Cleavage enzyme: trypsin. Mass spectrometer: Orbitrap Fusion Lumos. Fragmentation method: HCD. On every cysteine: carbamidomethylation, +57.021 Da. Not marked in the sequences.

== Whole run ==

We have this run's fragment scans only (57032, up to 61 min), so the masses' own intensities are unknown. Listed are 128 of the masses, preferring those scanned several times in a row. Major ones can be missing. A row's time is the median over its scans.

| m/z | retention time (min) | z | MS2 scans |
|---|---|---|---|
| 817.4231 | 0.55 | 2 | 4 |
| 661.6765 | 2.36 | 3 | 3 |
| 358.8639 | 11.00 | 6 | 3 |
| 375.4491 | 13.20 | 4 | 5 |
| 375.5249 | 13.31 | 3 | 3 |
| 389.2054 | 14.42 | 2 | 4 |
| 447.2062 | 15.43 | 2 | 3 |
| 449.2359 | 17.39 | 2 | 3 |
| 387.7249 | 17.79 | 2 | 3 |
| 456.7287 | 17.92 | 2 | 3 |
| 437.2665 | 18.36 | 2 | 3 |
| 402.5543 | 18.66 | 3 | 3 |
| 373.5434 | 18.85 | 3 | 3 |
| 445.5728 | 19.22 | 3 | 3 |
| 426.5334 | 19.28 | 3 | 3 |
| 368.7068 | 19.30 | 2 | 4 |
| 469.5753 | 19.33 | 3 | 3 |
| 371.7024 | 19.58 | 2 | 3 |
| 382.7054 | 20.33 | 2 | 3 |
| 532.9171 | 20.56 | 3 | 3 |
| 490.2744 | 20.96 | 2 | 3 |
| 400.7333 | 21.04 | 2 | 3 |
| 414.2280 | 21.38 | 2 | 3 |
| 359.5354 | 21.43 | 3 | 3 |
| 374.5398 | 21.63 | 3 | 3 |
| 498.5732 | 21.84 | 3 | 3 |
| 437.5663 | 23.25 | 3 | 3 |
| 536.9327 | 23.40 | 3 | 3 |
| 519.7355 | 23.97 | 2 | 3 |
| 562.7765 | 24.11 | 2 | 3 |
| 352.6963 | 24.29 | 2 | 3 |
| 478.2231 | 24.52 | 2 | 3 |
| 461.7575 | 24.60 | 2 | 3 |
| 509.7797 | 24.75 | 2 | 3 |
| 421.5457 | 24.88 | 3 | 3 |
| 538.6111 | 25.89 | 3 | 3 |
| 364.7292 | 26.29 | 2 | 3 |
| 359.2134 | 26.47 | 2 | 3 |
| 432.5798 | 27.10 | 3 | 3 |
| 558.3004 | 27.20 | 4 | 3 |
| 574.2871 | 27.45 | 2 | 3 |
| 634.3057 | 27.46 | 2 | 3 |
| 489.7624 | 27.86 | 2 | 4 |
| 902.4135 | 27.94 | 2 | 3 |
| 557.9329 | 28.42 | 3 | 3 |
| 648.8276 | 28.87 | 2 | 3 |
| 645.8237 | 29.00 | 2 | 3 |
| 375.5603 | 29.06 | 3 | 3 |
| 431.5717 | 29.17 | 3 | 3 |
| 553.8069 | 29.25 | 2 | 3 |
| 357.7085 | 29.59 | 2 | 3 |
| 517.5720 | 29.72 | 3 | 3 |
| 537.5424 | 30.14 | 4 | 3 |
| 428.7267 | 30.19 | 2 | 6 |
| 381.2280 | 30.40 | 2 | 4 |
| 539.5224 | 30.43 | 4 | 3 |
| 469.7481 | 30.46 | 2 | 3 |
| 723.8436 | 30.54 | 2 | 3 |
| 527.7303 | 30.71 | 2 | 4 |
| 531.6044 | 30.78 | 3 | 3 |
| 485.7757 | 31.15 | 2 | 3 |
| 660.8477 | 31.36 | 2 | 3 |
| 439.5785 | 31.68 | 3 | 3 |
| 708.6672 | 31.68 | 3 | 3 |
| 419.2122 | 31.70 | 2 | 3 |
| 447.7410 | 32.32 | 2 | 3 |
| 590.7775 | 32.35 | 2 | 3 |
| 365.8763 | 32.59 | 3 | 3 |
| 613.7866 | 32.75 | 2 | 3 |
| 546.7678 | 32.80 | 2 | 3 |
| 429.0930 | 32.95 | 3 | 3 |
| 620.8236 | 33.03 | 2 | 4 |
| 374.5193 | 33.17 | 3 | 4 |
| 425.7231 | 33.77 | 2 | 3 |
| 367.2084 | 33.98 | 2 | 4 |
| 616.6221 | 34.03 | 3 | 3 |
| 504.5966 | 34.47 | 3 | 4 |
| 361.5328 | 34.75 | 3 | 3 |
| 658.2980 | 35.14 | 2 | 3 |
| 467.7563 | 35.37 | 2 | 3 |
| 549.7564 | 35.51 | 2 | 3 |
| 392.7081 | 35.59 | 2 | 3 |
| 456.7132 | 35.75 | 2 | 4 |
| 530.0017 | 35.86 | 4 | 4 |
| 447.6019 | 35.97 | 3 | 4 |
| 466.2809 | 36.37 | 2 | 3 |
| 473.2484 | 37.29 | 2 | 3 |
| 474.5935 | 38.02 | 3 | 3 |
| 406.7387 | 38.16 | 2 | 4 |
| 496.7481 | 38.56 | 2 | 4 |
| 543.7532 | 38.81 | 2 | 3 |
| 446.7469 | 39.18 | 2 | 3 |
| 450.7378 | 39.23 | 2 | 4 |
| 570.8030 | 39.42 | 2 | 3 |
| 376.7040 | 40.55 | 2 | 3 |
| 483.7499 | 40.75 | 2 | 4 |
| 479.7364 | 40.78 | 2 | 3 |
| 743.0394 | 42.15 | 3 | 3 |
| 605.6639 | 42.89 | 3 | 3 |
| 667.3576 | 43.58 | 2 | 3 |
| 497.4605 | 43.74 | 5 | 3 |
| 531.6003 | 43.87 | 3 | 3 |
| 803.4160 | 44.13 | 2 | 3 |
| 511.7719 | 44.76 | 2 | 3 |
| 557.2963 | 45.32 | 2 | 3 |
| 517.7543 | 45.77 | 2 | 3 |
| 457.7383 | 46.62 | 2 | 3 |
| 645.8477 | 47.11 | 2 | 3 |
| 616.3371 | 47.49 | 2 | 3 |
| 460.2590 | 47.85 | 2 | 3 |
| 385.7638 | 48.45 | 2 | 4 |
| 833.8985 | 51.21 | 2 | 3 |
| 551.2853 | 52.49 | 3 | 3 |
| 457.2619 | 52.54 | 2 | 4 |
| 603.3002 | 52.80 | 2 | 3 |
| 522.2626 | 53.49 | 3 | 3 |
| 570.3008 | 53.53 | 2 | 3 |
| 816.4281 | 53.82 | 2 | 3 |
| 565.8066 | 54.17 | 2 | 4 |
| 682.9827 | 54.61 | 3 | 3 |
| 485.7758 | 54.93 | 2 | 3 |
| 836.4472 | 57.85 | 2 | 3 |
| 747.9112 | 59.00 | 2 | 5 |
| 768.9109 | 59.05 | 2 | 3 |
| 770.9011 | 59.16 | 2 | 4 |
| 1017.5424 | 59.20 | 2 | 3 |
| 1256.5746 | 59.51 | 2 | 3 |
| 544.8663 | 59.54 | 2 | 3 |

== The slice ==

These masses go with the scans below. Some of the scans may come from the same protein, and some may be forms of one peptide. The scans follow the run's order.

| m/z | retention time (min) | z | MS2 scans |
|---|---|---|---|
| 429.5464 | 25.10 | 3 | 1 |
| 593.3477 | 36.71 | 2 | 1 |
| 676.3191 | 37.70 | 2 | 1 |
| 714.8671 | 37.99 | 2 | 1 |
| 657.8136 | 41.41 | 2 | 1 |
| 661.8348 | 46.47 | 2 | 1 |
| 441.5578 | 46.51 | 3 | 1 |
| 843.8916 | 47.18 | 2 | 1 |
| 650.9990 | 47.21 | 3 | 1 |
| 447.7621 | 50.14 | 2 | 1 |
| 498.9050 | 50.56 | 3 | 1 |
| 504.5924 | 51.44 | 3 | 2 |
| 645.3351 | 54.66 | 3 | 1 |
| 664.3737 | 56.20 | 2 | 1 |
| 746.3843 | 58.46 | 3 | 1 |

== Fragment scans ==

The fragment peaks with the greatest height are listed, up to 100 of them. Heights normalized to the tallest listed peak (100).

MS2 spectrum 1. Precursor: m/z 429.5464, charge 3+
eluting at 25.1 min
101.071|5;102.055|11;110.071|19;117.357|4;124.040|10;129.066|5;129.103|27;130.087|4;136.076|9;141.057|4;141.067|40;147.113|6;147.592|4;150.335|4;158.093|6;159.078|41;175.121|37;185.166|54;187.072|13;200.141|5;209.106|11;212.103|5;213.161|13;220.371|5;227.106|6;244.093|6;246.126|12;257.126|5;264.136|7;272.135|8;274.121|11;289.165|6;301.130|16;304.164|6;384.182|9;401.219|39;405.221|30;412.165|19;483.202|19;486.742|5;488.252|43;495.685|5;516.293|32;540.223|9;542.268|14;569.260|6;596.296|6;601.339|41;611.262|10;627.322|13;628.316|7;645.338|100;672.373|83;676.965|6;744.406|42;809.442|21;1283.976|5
Annotation: 175.121 = y1 +R, 304.164 = y2 +E, 401.219 = y3 +P, 488.252 = y4 +S, 601.339 = y5 +L, 672.373 = y6 +A, 809.442 = y7 +H, 405.221 = y7^2, 187.072 = b2 +GE, 158.093 = y1-NH3, 542.268 = y9-NH3^2, 159.078 = a2, 209.106 = internal HA, 227.106 = internal PE, 301.130 = internal YH, 101.071 = Imm-Q, 102.055 = Imm-E, 110.071 = Imm-H, 136.076 = Imm-Y
Top candidate: GEQYHALSPER
Certainty: firm

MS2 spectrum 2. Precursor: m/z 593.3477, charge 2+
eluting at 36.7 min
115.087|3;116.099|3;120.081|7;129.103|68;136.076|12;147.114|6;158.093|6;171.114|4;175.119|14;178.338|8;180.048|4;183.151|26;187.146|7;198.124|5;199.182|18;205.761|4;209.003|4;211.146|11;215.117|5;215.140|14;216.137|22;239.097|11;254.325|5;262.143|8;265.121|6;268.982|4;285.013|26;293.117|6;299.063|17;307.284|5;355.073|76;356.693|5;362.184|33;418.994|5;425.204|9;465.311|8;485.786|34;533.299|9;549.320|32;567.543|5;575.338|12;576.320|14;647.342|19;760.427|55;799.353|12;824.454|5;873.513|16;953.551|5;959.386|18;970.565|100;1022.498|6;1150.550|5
Annotation: 147.114 = y1 +K, 262.143 = y2 +D, 533.299 = y5 +TGL, 647.342 = y6 +N, 760.427 = y7 +L, 873.513 = y8 +I, 970.565 = y9 +P, 485.786 = y9^2, 216.137 = b2 +SK, 129.103 = y1-H2O, 198.124 = b2-H2O
Top candidate: SKPILNTGLDK
Certainty: good

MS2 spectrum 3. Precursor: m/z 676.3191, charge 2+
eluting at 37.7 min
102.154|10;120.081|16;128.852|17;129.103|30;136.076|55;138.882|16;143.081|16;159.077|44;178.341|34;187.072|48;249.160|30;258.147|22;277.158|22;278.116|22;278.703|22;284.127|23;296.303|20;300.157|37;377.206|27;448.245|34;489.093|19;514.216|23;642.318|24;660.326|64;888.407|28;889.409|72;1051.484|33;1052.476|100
Annotation: 377.206 = y3 +TEK, 448.245 = y4 +A, 660.326 = y6 +PD, 888.407 = y8 +NN, 1051.484 = y9 +Y, 187.072 = b2 +DA, 300.157 = b3 +I, 129.103 = y1-H2O, 258.147 = y2-H2O, 642.318 = y6-H2O, 159.077 = a2, 249.160 = internal IY-CO, 277.158 = internal IY, 278.116 = internal YN, 284.127 = internal PDA, 514.216 = internal PDATE, 136.076 = Imm-Y, 889.409 = y8+i
Top candidate: DAIYNNPDATEK at M+1
Certainty: firm

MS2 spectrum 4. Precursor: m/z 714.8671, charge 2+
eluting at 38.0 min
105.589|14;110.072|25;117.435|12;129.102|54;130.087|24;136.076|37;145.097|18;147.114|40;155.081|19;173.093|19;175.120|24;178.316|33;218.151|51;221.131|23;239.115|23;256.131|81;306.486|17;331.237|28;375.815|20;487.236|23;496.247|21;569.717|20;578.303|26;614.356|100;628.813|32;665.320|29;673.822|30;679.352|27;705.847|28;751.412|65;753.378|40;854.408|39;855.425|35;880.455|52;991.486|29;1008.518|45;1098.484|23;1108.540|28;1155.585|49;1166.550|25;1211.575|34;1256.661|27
Annotation: 147.114 = y1 +K, 218.151 = y2 +A, 331.237 = y3 +L, 614.356 = y6 +GPE, 751.412 = y7 +H, 880.455 = y8 +E, 1008.518 = y9 +Q, 1155.585 = y10 +F, 578.303 = y10^2, 628.813 = y11^2 +T, 679.352 = y12^2 +T, 173.093 = b2 +AT, 1098.484 = b10, 1211.575 = b11 +L, 129.102 = y1-H2O, 130.087 = y1-NH3, 991.486 = y9-NH3, 496.247 = y9-NH3^2, 155.081 = b2-H2O, 256.131 = b3-H2O, 145.097 = a2, 705.847 = p-H2O^2, 110.072 = Imm-H
Top candidate: ATTFQEHGPELAK
Certainty: firm

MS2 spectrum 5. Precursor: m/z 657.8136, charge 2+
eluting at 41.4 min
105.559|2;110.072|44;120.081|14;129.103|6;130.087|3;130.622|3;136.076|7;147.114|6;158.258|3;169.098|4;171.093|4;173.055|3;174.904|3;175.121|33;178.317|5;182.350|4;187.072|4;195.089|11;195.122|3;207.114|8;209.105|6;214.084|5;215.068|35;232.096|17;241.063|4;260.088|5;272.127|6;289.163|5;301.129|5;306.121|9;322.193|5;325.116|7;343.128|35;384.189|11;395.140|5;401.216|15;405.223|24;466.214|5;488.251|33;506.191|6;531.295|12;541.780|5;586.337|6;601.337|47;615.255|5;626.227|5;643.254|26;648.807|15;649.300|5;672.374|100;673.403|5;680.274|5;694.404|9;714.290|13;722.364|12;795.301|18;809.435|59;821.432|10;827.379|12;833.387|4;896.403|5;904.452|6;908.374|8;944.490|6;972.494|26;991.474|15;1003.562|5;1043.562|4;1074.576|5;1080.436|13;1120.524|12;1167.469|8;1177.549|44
Compared with scan 1, the neutral mass is about 28.00 Da heavier. The peaks in common include that scan's y1, y3, y4, y5, y6, y7 and y7^2. Moved by the same mass: that scan's b2 to 215.068.
Annotation: 175.121 = y1 +R, 401.216 = y3 +PE, 488.251 = y4 +S, 601.337 = y5 +L, 672.374 = y6 +A, 809.435 = y7 +H, 405.223 = y7^2, 972.494 = y8 +Y, 215.068 = b2 +[+27.9949]-GE, 343.128 = b3 +Q, 506.191 = b4 +Y, 643.254 = b5 +H, 714.290 = b6 +A, 827.379 = b7 +L, 384.189 = y3-NH3, 541.780 = y9-H2O^2, 325.116 = b3-H2O, 626.227 = b5-NH3, 896.403 = b8-H2O, 187.072 = a2, 615.255 = a5, 648.807 = p-H2O^2, 649.300 = p-NH3^2, 209.105 = internal HA, 322.193 = internal HAL, 110.072 = Imm-H, 136.076 = Imm-Y
Top candidate: [+27.9949]-GEQYHALSPER
Certainty: good

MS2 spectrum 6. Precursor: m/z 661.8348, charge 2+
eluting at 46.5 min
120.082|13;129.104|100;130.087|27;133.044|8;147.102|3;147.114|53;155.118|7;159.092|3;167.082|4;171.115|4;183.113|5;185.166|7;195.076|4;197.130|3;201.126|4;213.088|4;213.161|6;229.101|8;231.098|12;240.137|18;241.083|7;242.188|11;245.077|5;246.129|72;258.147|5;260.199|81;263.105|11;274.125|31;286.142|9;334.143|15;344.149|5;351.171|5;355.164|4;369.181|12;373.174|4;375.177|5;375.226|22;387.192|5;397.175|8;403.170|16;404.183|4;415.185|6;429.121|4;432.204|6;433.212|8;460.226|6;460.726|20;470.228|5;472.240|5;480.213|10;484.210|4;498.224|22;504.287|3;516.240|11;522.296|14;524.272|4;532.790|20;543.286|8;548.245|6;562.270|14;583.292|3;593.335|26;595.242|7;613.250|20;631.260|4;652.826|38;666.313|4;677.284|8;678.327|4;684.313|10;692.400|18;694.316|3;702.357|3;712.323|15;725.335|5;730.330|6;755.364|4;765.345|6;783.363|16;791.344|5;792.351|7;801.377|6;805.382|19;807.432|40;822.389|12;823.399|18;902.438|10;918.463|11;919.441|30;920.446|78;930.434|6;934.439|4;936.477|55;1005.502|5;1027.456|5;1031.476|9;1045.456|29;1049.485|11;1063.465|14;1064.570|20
Annotation: 147.114 = y1 +K, 260.199 = y2 +I, 375.226 = y3 +D, 522.296 = y4 +F, 593.335 = y5 +A, 692.400 = y6 +V, 807.432 = y7 +D, 936.477 = y8 +E, 1064.570 = y9 +K, 532.790 = y9^2, 387.192 = b3 +EEK, 516.240 = b4 +E, 631.260 = b5 +D, 730.330 = b6 +V, 801.377 = b7 +A, 1063.465 = b9 +FD, 129.104 = y1-H2O, 130.087 = y1-NH3, 242.188 = y2-H2O, 504.287 = y4-H2O, 918.463 = y8-H2O, 919.441 = y8-NH3, 460.226 = y8-NH3^2, 524.272 = y9-NH3^2, 241.083 = b2-H2O, 369.181 = b3-H2O, 498.224 = b4-H2O, 613.250 = b5-H2O, 712.323 = b6-H2O, 783.363 = b7-H2O, 930.434 = b8-H2O, 1045.456 = b9-H2O, 231.098 = a2, 652.826 = p-H2O^2, 171.115 = internal VA, 240.137 = internal EK-H2O, 245.077 = internal ED, 258.147 = internal EK, 263.105 = internal FD, 286.142 = internal DVA, 334.143 = internal AFD, 344.149 = internal EDV, 355.164 = internal KED-H2O, 373.174 = internal KED, 415.185 = internal EDVA, 433.212 = internal DVAF, 120.082 = Imm-F
Top candidate: EEKEDVAFDIK
Certainty: firm

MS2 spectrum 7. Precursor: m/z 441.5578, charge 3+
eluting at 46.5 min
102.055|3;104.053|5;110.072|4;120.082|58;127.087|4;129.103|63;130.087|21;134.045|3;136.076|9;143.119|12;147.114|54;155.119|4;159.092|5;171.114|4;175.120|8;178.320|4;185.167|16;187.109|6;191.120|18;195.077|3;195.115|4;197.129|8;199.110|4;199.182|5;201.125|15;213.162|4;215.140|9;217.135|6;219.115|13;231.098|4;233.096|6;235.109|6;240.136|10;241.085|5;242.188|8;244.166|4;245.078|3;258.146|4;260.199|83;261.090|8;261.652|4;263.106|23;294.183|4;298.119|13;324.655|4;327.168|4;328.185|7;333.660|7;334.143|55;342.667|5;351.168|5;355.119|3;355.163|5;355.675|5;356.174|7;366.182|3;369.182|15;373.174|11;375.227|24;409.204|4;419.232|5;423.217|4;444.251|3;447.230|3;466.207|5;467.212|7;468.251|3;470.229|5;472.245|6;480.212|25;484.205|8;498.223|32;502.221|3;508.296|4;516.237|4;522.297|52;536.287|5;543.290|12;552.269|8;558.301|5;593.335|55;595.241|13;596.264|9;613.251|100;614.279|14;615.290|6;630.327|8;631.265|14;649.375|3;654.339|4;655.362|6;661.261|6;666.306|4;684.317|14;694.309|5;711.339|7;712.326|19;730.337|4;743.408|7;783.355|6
Same neutral mass as scan 6, in a different charge state and at about the same time. Shared peaks include scan 6's b4, b5, b6, y1, y2, y3, y4 and y5.
Annotation: 147.114 = y1 +K, 260.199 = y2 +I, 375.227 = y3 +D, 522.297 = y4 +F, 261.652 = y4^2, 593.335 = y5 +A, 516.237 = b4, 631.265 = b5 +D, 730.337 = b6 +V, 129.103 = y1-H2O, 130.087 = y1-NH3, 242.188 = y2-H2O, 241.085 = b2-H2O, 369.182 = b3-H2O, 498.223 = b4-H2O, 613.251 = b5-H2O, 712.326 = b6-H2O, 783.355 = b7-H2O, 466.207 = b8-NH3^2, 102.055 = a1, 231.098 = a2, 143.119 = internal VA-CO, 171.114 = internal VA, 191.120 = internal AF-CO, 219.115 = internal AF, 235.109 = internal FD-CO, 240.136 = internal EK-H2O, 245.078 = internal ED, 258.146 = internal EK, 263.106 = internal FD, 334.143 = internal AFD, 355.163 = internal KED-H2O, 373.174 = internal KED, 447.230 = internal AFDI, 472.245 = internal KEDV, 502.221 = internal EKED, 120.082 = Imm-F
Top candidate: EEKEDVAFDIK
Certainty: firm

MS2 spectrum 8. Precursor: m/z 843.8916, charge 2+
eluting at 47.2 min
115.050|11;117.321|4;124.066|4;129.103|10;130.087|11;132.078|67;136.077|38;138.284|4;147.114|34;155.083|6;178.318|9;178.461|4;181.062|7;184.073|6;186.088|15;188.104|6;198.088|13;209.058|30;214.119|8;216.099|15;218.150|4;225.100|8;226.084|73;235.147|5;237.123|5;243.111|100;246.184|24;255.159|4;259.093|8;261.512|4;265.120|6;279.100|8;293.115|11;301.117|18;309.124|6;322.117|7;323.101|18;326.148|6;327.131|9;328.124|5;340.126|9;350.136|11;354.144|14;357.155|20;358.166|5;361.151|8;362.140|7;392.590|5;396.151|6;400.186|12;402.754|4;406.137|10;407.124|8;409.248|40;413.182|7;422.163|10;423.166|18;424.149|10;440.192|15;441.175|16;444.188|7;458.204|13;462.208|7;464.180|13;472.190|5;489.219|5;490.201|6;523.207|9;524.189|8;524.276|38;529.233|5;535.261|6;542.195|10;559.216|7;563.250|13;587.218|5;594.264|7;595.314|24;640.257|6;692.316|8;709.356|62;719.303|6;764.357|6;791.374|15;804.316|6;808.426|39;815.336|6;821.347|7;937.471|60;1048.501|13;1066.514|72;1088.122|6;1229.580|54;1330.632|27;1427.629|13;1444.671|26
Annotation: 147.114 = y1 +K, 246.184 = y2 +V, 409.248 = y3 +Y, 524.276 = y4 +D, 595.314 = y5 +A, 709.356 = y6 +N, 808.426 = y7 +V, 937.471 = y8 +E, 1066.514 = y9 +E, 1229.580 = y10 +Y, 1330.632 = y11 +T, 1444.671 = y12 +N, 243.111 = b2 +NQ, 357.155 = b3 +N, 458.204 = b4 +T, 129.103 = y1-H2O, 130.087 = y1-NH3, 1048.501 = y9-H2O, 225.100 = b2-H2O, 226.084 = b2-NH3, 340.126 = b3-NH3, 440.192 = b4-H2O, 441.175 = b4-NH3, 186.088 = internal NA, 188.104 = internal NT-CO, 198.088 = internal NT-H2O, 214.119 = internal VN, 216.099 = internal NT, 237.123 = internal TY-CO, 259.093 = internal EE, 265.120 = internal TY, 279.100 = internal DY, 293.115 = internal YE, 301.117 = internal NAD, 350.136 = internal ADY, 358.166 = internal EEV, 400.186 = internal VNAD, 422.163 = internal YEE, 464.180 = internal NADY, 523.207 = internal TYEE, 136.077 = Imm-Y
Top candidate: NQNTYEEVNADYVK
Certainty: firm

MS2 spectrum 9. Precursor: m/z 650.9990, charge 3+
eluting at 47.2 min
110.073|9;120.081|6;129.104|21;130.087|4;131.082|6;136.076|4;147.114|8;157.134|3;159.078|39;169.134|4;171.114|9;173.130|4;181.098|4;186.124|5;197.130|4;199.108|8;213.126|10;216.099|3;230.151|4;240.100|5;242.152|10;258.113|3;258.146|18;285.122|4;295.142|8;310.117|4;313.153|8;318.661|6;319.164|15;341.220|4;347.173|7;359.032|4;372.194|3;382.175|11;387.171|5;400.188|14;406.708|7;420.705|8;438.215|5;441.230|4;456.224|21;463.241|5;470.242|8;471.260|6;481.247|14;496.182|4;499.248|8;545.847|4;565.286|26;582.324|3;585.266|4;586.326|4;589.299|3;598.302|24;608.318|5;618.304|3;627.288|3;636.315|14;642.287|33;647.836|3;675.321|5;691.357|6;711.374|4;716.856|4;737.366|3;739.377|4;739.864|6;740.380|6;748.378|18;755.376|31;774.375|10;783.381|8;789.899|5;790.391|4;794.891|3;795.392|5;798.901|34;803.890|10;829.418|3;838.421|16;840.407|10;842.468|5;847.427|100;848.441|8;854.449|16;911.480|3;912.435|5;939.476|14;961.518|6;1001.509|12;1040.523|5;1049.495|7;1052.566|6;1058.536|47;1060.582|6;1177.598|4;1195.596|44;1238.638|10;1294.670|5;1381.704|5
Annotation: 147.114 = y1 +K, 319.164 = y3 +GD, 456.224 = y4 +H, 585.266 = y5 +E, 642.287 = y6 +G, 755.376 = y7 +I, 854.449 = y8 +V, 1001.509 = y9 +F, 1058.536 = y10 +G, 1195.596 = y11 +H, 598.302 = y11^2, 1294.670 = y12 +V, 647.836 = y12^2, 1381.704 = y13 +S, 691.357 = y13^2, 798.901 = y15^2 +TN, 847.427 = y16^2 +P, 565.286 = y16^3, 159.078 = b2 +TG, 258.146 = b3 +V, 129.104 = y1-H2O, 130.087 = y1-NH3, 438.215 = y4-H2O, 737.366 = y7-H2O, 1040.523 = y10-H2O, 589.299 = y11-H2O^2, 789.899 = y15-H2O^2, 790.391 = y15-NH3^2, 838.421 = y16-H2O^2, 739.377 = b15-H2O^2, 131.082 = a2, 230.151 = a3, 169.134 = internal VP-CO, 171.114 = internal IG, 181.098 = internal PT-H2O, 197.130 = internal VP, 199.108 = internal PT, 216.099 = internal TN, 295.142 = internal PTN-H2O, 310.117 = internal HGD, 313.153 = internal PTN, 400.188 = internal PTNS, 441.230 = internal VHGF, 636.315 = internal PTNSVH, 110.073 = Imm-H, 120.081 = Imm-F
Top candidate: TGVPTNSVHGFVIGEHGDK
Certainty: firm

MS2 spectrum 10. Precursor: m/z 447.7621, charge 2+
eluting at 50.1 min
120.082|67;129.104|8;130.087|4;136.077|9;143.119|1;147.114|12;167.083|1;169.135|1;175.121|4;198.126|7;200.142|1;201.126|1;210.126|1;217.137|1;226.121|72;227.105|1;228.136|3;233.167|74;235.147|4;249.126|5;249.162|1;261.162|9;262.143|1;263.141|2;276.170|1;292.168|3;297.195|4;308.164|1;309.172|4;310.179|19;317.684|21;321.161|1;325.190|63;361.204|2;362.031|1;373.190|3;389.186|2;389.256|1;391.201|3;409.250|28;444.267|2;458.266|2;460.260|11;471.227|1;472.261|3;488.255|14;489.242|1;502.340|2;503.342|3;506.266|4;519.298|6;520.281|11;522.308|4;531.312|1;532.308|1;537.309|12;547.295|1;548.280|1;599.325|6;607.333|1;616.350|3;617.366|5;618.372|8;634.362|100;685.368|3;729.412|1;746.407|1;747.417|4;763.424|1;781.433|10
Annotation: 147.114 = y1 +K, 310.179 = y2 +Y, 409.250 = y3 +V, 537.309 = y4 +Q, 634.362 = y5 +P, 317.684 = y5^2, 781.433 = y6 +F, 261.162 = b2 +IF, 129.104 = y1-H2O, 130.087 = y1-NH3, 292.168 = y2-H2O, 519.298 = y4-H2O, 520.281 = y4-NH3, 309.172 = y5-NH3^2, 233.167 = a2, 198.126 = internal PQ-CO, 200.142 = internal QV-CO, 226.121 = internal PQ, 228.136 = internal QV, 235.147 = internal VY-CO, 263.141 = internal VY, 325.190 = internal PQV, 373.190 = internal FPQ, 391.201 = internal QVY, 472.261 = internal FPQV, 488.255 = internal PQVY, 120.082 = Imm-F, 136.077 = Imm-Y
Top candidate: IFPQVYK
Certainty: firm

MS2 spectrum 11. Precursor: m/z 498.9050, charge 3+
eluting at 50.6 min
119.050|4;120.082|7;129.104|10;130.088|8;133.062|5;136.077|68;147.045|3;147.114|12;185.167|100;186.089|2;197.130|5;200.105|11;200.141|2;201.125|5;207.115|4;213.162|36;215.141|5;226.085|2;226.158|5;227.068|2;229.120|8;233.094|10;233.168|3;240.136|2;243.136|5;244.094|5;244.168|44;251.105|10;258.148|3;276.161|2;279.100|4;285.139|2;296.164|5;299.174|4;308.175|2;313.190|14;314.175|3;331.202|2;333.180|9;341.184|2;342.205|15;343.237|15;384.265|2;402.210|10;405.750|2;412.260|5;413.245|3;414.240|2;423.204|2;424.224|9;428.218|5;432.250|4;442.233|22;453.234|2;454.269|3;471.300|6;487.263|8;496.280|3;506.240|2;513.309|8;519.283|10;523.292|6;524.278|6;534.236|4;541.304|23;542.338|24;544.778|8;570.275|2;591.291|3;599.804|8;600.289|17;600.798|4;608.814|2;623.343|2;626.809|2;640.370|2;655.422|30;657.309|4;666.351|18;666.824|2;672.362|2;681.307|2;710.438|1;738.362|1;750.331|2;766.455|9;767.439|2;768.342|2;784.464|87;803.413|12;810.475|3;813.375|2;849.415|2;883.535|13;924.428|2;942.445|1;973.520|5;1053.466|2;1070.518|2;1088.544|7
Annotation: 147.114 = y1 +K, 276.161 = y2 +E, 333.180 = y3 +G, 432.250 = y4 +V, 519.283 = y5 +S, 666.351 = y6 +F, 803.413 = y7 +H, 402.210 = y7^2, 973.520 = y9 +GL, 487.263 = y9^2, 1088.544 = y10 +D, 544.778 = y10^2, 608.814 = y11^2 +Q, 279.100 = b2 +YD, 129.104 = y1-H2O, 130.088 = y1-NH3, 258.148 = y2-H2O, 414.240 = y4-H2O, 599.804 = y11-H2O^2, 600.289 = y11-NH3^2, 251.105 = a2, 308.175 = internal GLH, 423.204 = internal DGLH, 120.082 = Imm-F, 136.077 = Imm-Y
Top candidate: YDQDGLHFSVGEK
Certainty: firm
Looks chimeric with: LVEIAQVPK, charge 2, m/z 498.81; its peaks: 213.162 = b2, 244.168 = y2, 342.205 = b3, 343.237 = y3, 471.300 = y4, 542.338 = y5, 655.422 = y6, 784.464 = y7, 883.535 = y8

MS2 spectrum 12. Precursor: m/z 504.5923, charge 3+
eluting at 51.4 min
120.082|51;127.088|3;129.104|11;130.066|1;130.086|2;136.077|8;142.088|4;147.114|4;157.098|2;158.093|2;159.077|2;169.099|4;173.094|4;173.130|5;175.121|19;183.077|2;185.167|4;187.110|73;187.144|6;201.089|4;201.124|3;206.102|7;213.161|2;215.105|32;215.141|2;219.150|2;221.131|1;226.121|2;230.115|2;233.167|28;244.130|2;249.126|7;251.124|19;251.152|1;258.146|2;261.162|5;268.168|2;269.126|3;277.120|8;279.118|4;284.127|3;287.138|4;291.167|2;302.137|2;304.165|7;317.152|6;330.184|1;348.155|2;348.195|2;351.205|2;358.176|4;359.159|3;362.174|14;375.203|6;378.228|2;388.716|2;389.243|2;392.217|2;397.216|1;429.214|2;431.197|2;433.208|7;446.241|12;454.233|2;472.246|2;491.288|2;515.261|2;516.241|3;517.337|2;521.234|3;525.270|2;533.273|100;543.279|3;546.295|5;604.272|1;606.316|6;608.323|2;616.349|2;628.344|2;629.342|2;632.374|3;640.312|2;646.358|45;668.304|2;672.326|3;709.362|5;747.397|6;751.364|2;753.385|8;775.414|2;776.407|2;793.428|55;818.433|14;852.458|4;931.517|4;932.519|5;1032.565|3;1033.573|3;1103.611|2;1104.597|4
Annotation: 147.114 = y1 +K, 389.243 = y3 +LE, 517.337 = y4 +K, 747.397 = y6 +DD, 818.433 = y7 +A, 931.517 = y8 +I, 1032.565 = y9 +T, 1103.611 = y10 +A, 279.118 = b2 +MF, 129.104 = y1-H2O, 130.086 = y1-NH3, 258.146 = y2-H2O, 251.124 = a2, 120.082 = Imm-F, 932.519 = y8+i, 1033.573 = y9+i
Top candidate: MFEATIADDKLEK at M+1
Certainty: firm

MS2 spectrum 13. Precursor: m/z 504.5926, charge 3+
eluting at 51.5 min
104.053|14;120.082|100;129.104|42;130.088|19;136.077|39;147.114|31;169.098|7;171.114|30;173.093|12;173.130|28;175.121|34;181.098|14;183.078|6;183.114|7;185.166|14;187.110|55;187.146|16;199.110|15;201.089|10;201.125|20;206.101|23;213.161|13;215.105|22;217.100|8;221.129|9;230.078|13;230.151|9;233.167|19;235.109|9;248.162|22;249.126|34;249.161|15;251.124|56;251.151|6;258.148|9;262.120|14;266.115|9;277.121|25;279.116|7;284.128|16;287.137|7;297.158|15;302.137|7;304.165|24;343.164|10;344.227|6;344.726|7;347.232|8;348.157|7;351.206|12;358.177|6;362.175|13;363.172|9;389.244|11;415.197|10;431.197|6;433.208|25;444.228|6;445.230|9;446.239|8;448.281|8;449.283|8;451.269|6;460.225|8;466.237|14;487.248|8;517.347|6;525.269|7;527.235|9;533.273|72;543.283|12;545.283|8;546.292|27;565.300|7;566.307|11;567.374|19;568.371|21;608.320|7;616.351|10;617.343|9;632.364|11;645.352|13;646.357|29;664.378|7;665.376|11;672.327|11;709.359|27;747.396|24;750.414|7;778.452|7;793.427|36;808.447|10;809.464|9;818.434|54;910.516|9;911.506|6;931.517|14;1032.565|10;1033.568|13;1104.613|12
Annotation: 147.114 = y1 +K, 389.244 = y3 +LE, 632.364 = y5 +DK, 747.396 = y6 +D, 818.434 = y7 +A, 931.517 = y8 +I, 1032.565 = y9 +T, 279.116 = b2 +MF, 129.104 = y1-H2O, 130.088 = y1-NH3, 258.148 = y2-H2O, 608.320 = y11-NH3^2, 251.124 = a2, 284.128 = internal EAT-H2O, 302.137 = internal EAT, 348.157 = internal FEA, 104.053 = Imm-M, 120.082 = Imm-F, 1033.568 = y9+i
Top candidate: MFEATIADDKLEK at M+1
Certainty: firm

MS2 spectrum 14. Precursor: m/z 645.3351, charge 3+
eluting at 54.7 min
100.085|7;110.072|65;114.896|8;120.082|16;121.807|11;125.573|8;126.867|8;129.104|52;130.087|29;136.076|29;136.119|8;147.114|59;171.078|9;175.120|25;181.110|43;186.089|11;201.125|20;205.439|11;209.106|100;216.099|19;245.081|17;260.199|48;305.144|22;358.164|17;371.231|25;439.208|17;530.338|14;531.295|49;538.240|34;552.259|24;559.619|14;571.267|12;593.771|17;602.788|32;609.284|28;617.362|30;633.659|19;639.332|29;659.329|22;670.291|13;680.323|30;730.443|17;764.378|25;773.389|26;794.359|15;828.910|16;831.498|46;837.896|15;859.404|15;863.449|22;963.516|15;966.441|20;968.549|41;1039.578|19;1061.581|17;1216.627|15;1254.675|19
Annotation: 147.114 = y1 +K, 260.199 = y2 +L, 617.362 = y5 +LDE, 730.443 = y6 +L, 831.498 = y7 +T, 968.549 = y8 +H, 1039.578 = y9 +A, 1254.675 = y11 +NT, 863.449 = y16^2, 209.106 = b2 +HA, 538.240 = b5 +TNN, 609.284 = b6 +A, 305.144 = b6^2, 680.323 = b7 +A, 794.359 = b8 +N, 966.441 = b10 +TA, 552.259 = b11^2 +H, 602.788 = b12^2 +T, 659.329 = b13^2 +L, 773.389 = b15^2 +LD, 837.896 = b16^2 +E, 129.104 = y1-H2O, 130.087 = y1-NH3, 371.231 = y3-H2O, 439.208 = b9-H2O^2, 593.771 = b12-H2O^2, 764.378 = b15-H2O^2, 828.910 = b16-H2O^2, 181.110 = a2, 639.332 = p-H2O^3, 186.089 = internal NA, 216.099 = internal TN, 245.081 = internal DE, 358.164 = internal LDE, 110.072 = Imm-H
Top candidate: HATNNAANTAHTLLDELK
Certainty: firm

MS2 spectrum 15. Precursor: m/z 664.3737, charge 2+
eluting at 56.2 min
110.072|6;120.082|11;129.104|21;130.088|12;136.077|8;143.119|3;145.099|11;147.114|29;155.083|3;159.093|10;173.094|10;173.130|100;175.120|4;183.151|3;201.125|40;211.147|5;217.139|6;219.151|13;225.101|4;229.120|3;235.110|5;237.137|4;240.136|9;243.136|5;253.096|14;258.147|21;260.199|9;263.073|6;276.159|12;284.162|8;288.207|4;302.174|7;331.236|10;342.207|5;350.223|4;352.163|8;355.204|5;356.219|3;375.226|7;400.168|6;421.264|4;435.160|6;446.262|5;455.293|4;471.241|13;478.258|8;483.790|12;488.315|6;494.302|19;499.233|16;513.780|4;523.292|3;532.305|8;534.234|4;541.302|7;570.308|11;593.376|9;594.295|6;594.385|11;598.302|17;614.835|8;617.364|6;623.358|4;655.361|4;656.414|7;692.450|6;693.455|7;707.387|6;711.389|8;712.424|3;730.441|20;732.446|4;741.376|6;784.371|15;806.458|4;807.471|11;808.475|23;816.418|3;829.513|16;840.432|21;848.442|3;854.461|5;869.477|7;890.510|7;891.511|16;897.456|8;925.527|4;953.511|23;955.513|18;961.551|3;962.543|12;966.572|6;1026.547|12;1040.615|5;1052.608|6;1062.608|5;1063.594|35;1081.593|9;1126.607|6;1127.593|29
Annotation: 147.114 = y1 +K, 276.159 = y2 +E, 375.226 = y3 +V, 488.315 = y4 +L, 617.364 = y5 +E, 730.441 = y6 +I, 829.513 = y7 +V, 966.572 = y8 +H, 483.790 = y8^2, 1081.593 = y9 +D, 541.302 = y9^2, 614.835 = y10^2 +F, 499.233 = b4, 598.302 = b5 +V, 711.389 = b6 +I, 840.432 = b7 +E, 953.511 = b8 +L, 129.104 = y1-H2O, 130.088 = y1-NH3, 258.147 = y2-H2O, 712.424 = y6-H2O, 1063.594 = y9-H2O, 532.305 = y9-H2O^2, 219.151 = a2, 471.241 = a4, 570.308 = a5, 925.527 = a8, 655.361 = p-H2O^2, 342.207 = internal VIE, 350.223 = internal HVI, 352.163 = internal DHV, 356.219 = internal IEL, 400.168 = internal FDH, 455.293 = internal VIEL, 110.072 = Imm-H, 120.082 = Imm-F
Top candidate: VFDHVIELVEK
Certainty: firm
Looks chimeric with: TVTAM[+15.9949]DVVYALK, charge 2, m/z 663.86; its peaks: 201.125 = b2, 260.199 = y2, 302.174 = b3, 331.236 = y3, 494.302 = y4, 807.471 = y7

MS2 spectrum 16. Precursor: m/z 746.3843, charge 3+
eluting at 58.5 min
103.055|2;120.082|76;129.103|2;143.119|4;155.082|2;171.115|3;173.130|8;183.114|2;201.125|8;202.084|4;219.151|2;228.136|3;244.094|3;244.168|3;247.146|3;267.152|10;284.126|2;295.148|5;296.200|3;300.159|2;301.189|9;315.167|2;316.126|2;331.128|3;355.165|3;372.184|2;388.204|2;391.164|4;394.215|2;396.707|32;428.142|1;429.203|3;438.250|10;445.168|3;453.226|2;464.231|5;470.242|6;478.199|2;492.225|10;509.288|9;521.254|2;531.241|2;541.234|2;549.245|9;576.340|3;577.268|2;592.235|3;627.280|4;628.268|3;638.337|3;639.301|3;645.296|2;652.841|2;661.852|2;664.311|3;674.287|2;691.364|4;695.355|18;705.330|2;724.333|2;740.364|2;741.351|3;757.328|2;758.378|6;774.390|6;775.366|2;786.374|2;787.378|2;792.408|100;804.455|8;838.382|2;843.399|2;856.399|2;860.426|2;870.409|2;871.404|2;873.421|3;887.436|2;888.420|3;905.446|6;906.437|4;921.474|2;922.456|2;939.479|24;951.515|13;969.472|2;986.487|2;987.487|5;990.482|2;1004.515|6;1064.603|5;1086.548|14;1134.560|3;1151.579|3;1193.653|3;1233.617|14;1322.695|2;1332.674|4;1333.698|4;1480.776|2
Annotation: 244.168 = y2 +PK, 301.189 = y3 +G, 438.250 = y4 +H, 509.288 = y5 +A, 638.337 = y6 +E, 695.355 = y7 +G, 792.408 = y8 +P, 396.707 = y8^2, 939.479 = y9 +F, 470.242 = y9^2, 1086.548 = y10 +F, 1233.617 = y11 +F, 201.125 = b2 +LS, 758.378 = b7, 905.446 = b8 +F, 1004.515 = b9 +V, 1151.579 = b10 +F, 129.103 = y1-H2O, 774.390 = y8-H2O, 921.474 = y9-H2O, 922.456 = y9-NH3, 183.114 = b2-H2O, 296.200 = b3-H2O, 741.351 = b7-NH3, 887.436 = b8-H2O, 888.420 = b8-NH3, 987.487 = b9-NH3, 1134.560 = b10-NH3, 173.130 = a2, 155.082 = internal PG, 202.084 = internal NS, 219.151 = internal FV-CO, 228.136 = internal LN, 244.094 = internal NE, 247.146 = internal FV, 267.152 = internal FF-CO, 284.126 = internal PGE, 295.148 = internal FF, 315.167 = internal SLN, 316.126 = internal NSN, 331.128 = internal SNE, 355.165 = internal PGEA, 391.164 = internal NEF, 394.215 = internal FVF, 445.168 = internal NSNE, 478.199 = internal SNEF, 492.225 = internal PGEAH, 549.245 = internal PGEAHG, 120.082 = Imm-F
Top candidate: LSLNSNEFVFFFPGEAHGPK
Certainty: good

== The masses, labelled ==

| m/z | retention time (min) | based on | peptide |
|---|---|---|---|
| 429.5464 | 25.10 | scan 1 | GEQYHALSPER |
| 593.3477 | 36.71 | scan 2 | SKPILNTGLDK |
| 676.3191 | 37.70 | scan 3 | DAIYNNPDATEK at M+1 |
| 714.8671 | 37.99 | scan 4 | ATTFQEHGPELAK |
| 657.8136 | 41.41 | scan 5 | [+27.9949]-GEQYHALSPER |
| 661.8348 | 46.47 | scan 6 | EEKEDVAFDIK |
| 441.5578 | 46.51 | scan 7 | EEKEDVAFDIK |
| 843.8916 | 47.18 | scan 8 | NQNTYEEVNADYVK |
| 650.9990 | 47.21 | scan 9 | TGVPTNSVHGFVIGEHGDK |
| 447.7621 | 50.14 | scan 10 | IFPQVYK |
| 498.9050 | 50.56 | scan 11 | YDQDGLHFSVGEK |
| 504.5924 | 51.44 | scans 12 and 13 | MFEATIADDKLEK at M+1 |
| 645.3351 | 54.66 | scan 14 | HATNNAANTAHTLLDELK |
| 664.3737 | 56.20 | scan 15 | VFDHVIELVEK |
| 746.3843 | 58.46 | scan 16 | LSLNSNEFVFFFPGEAHGPK |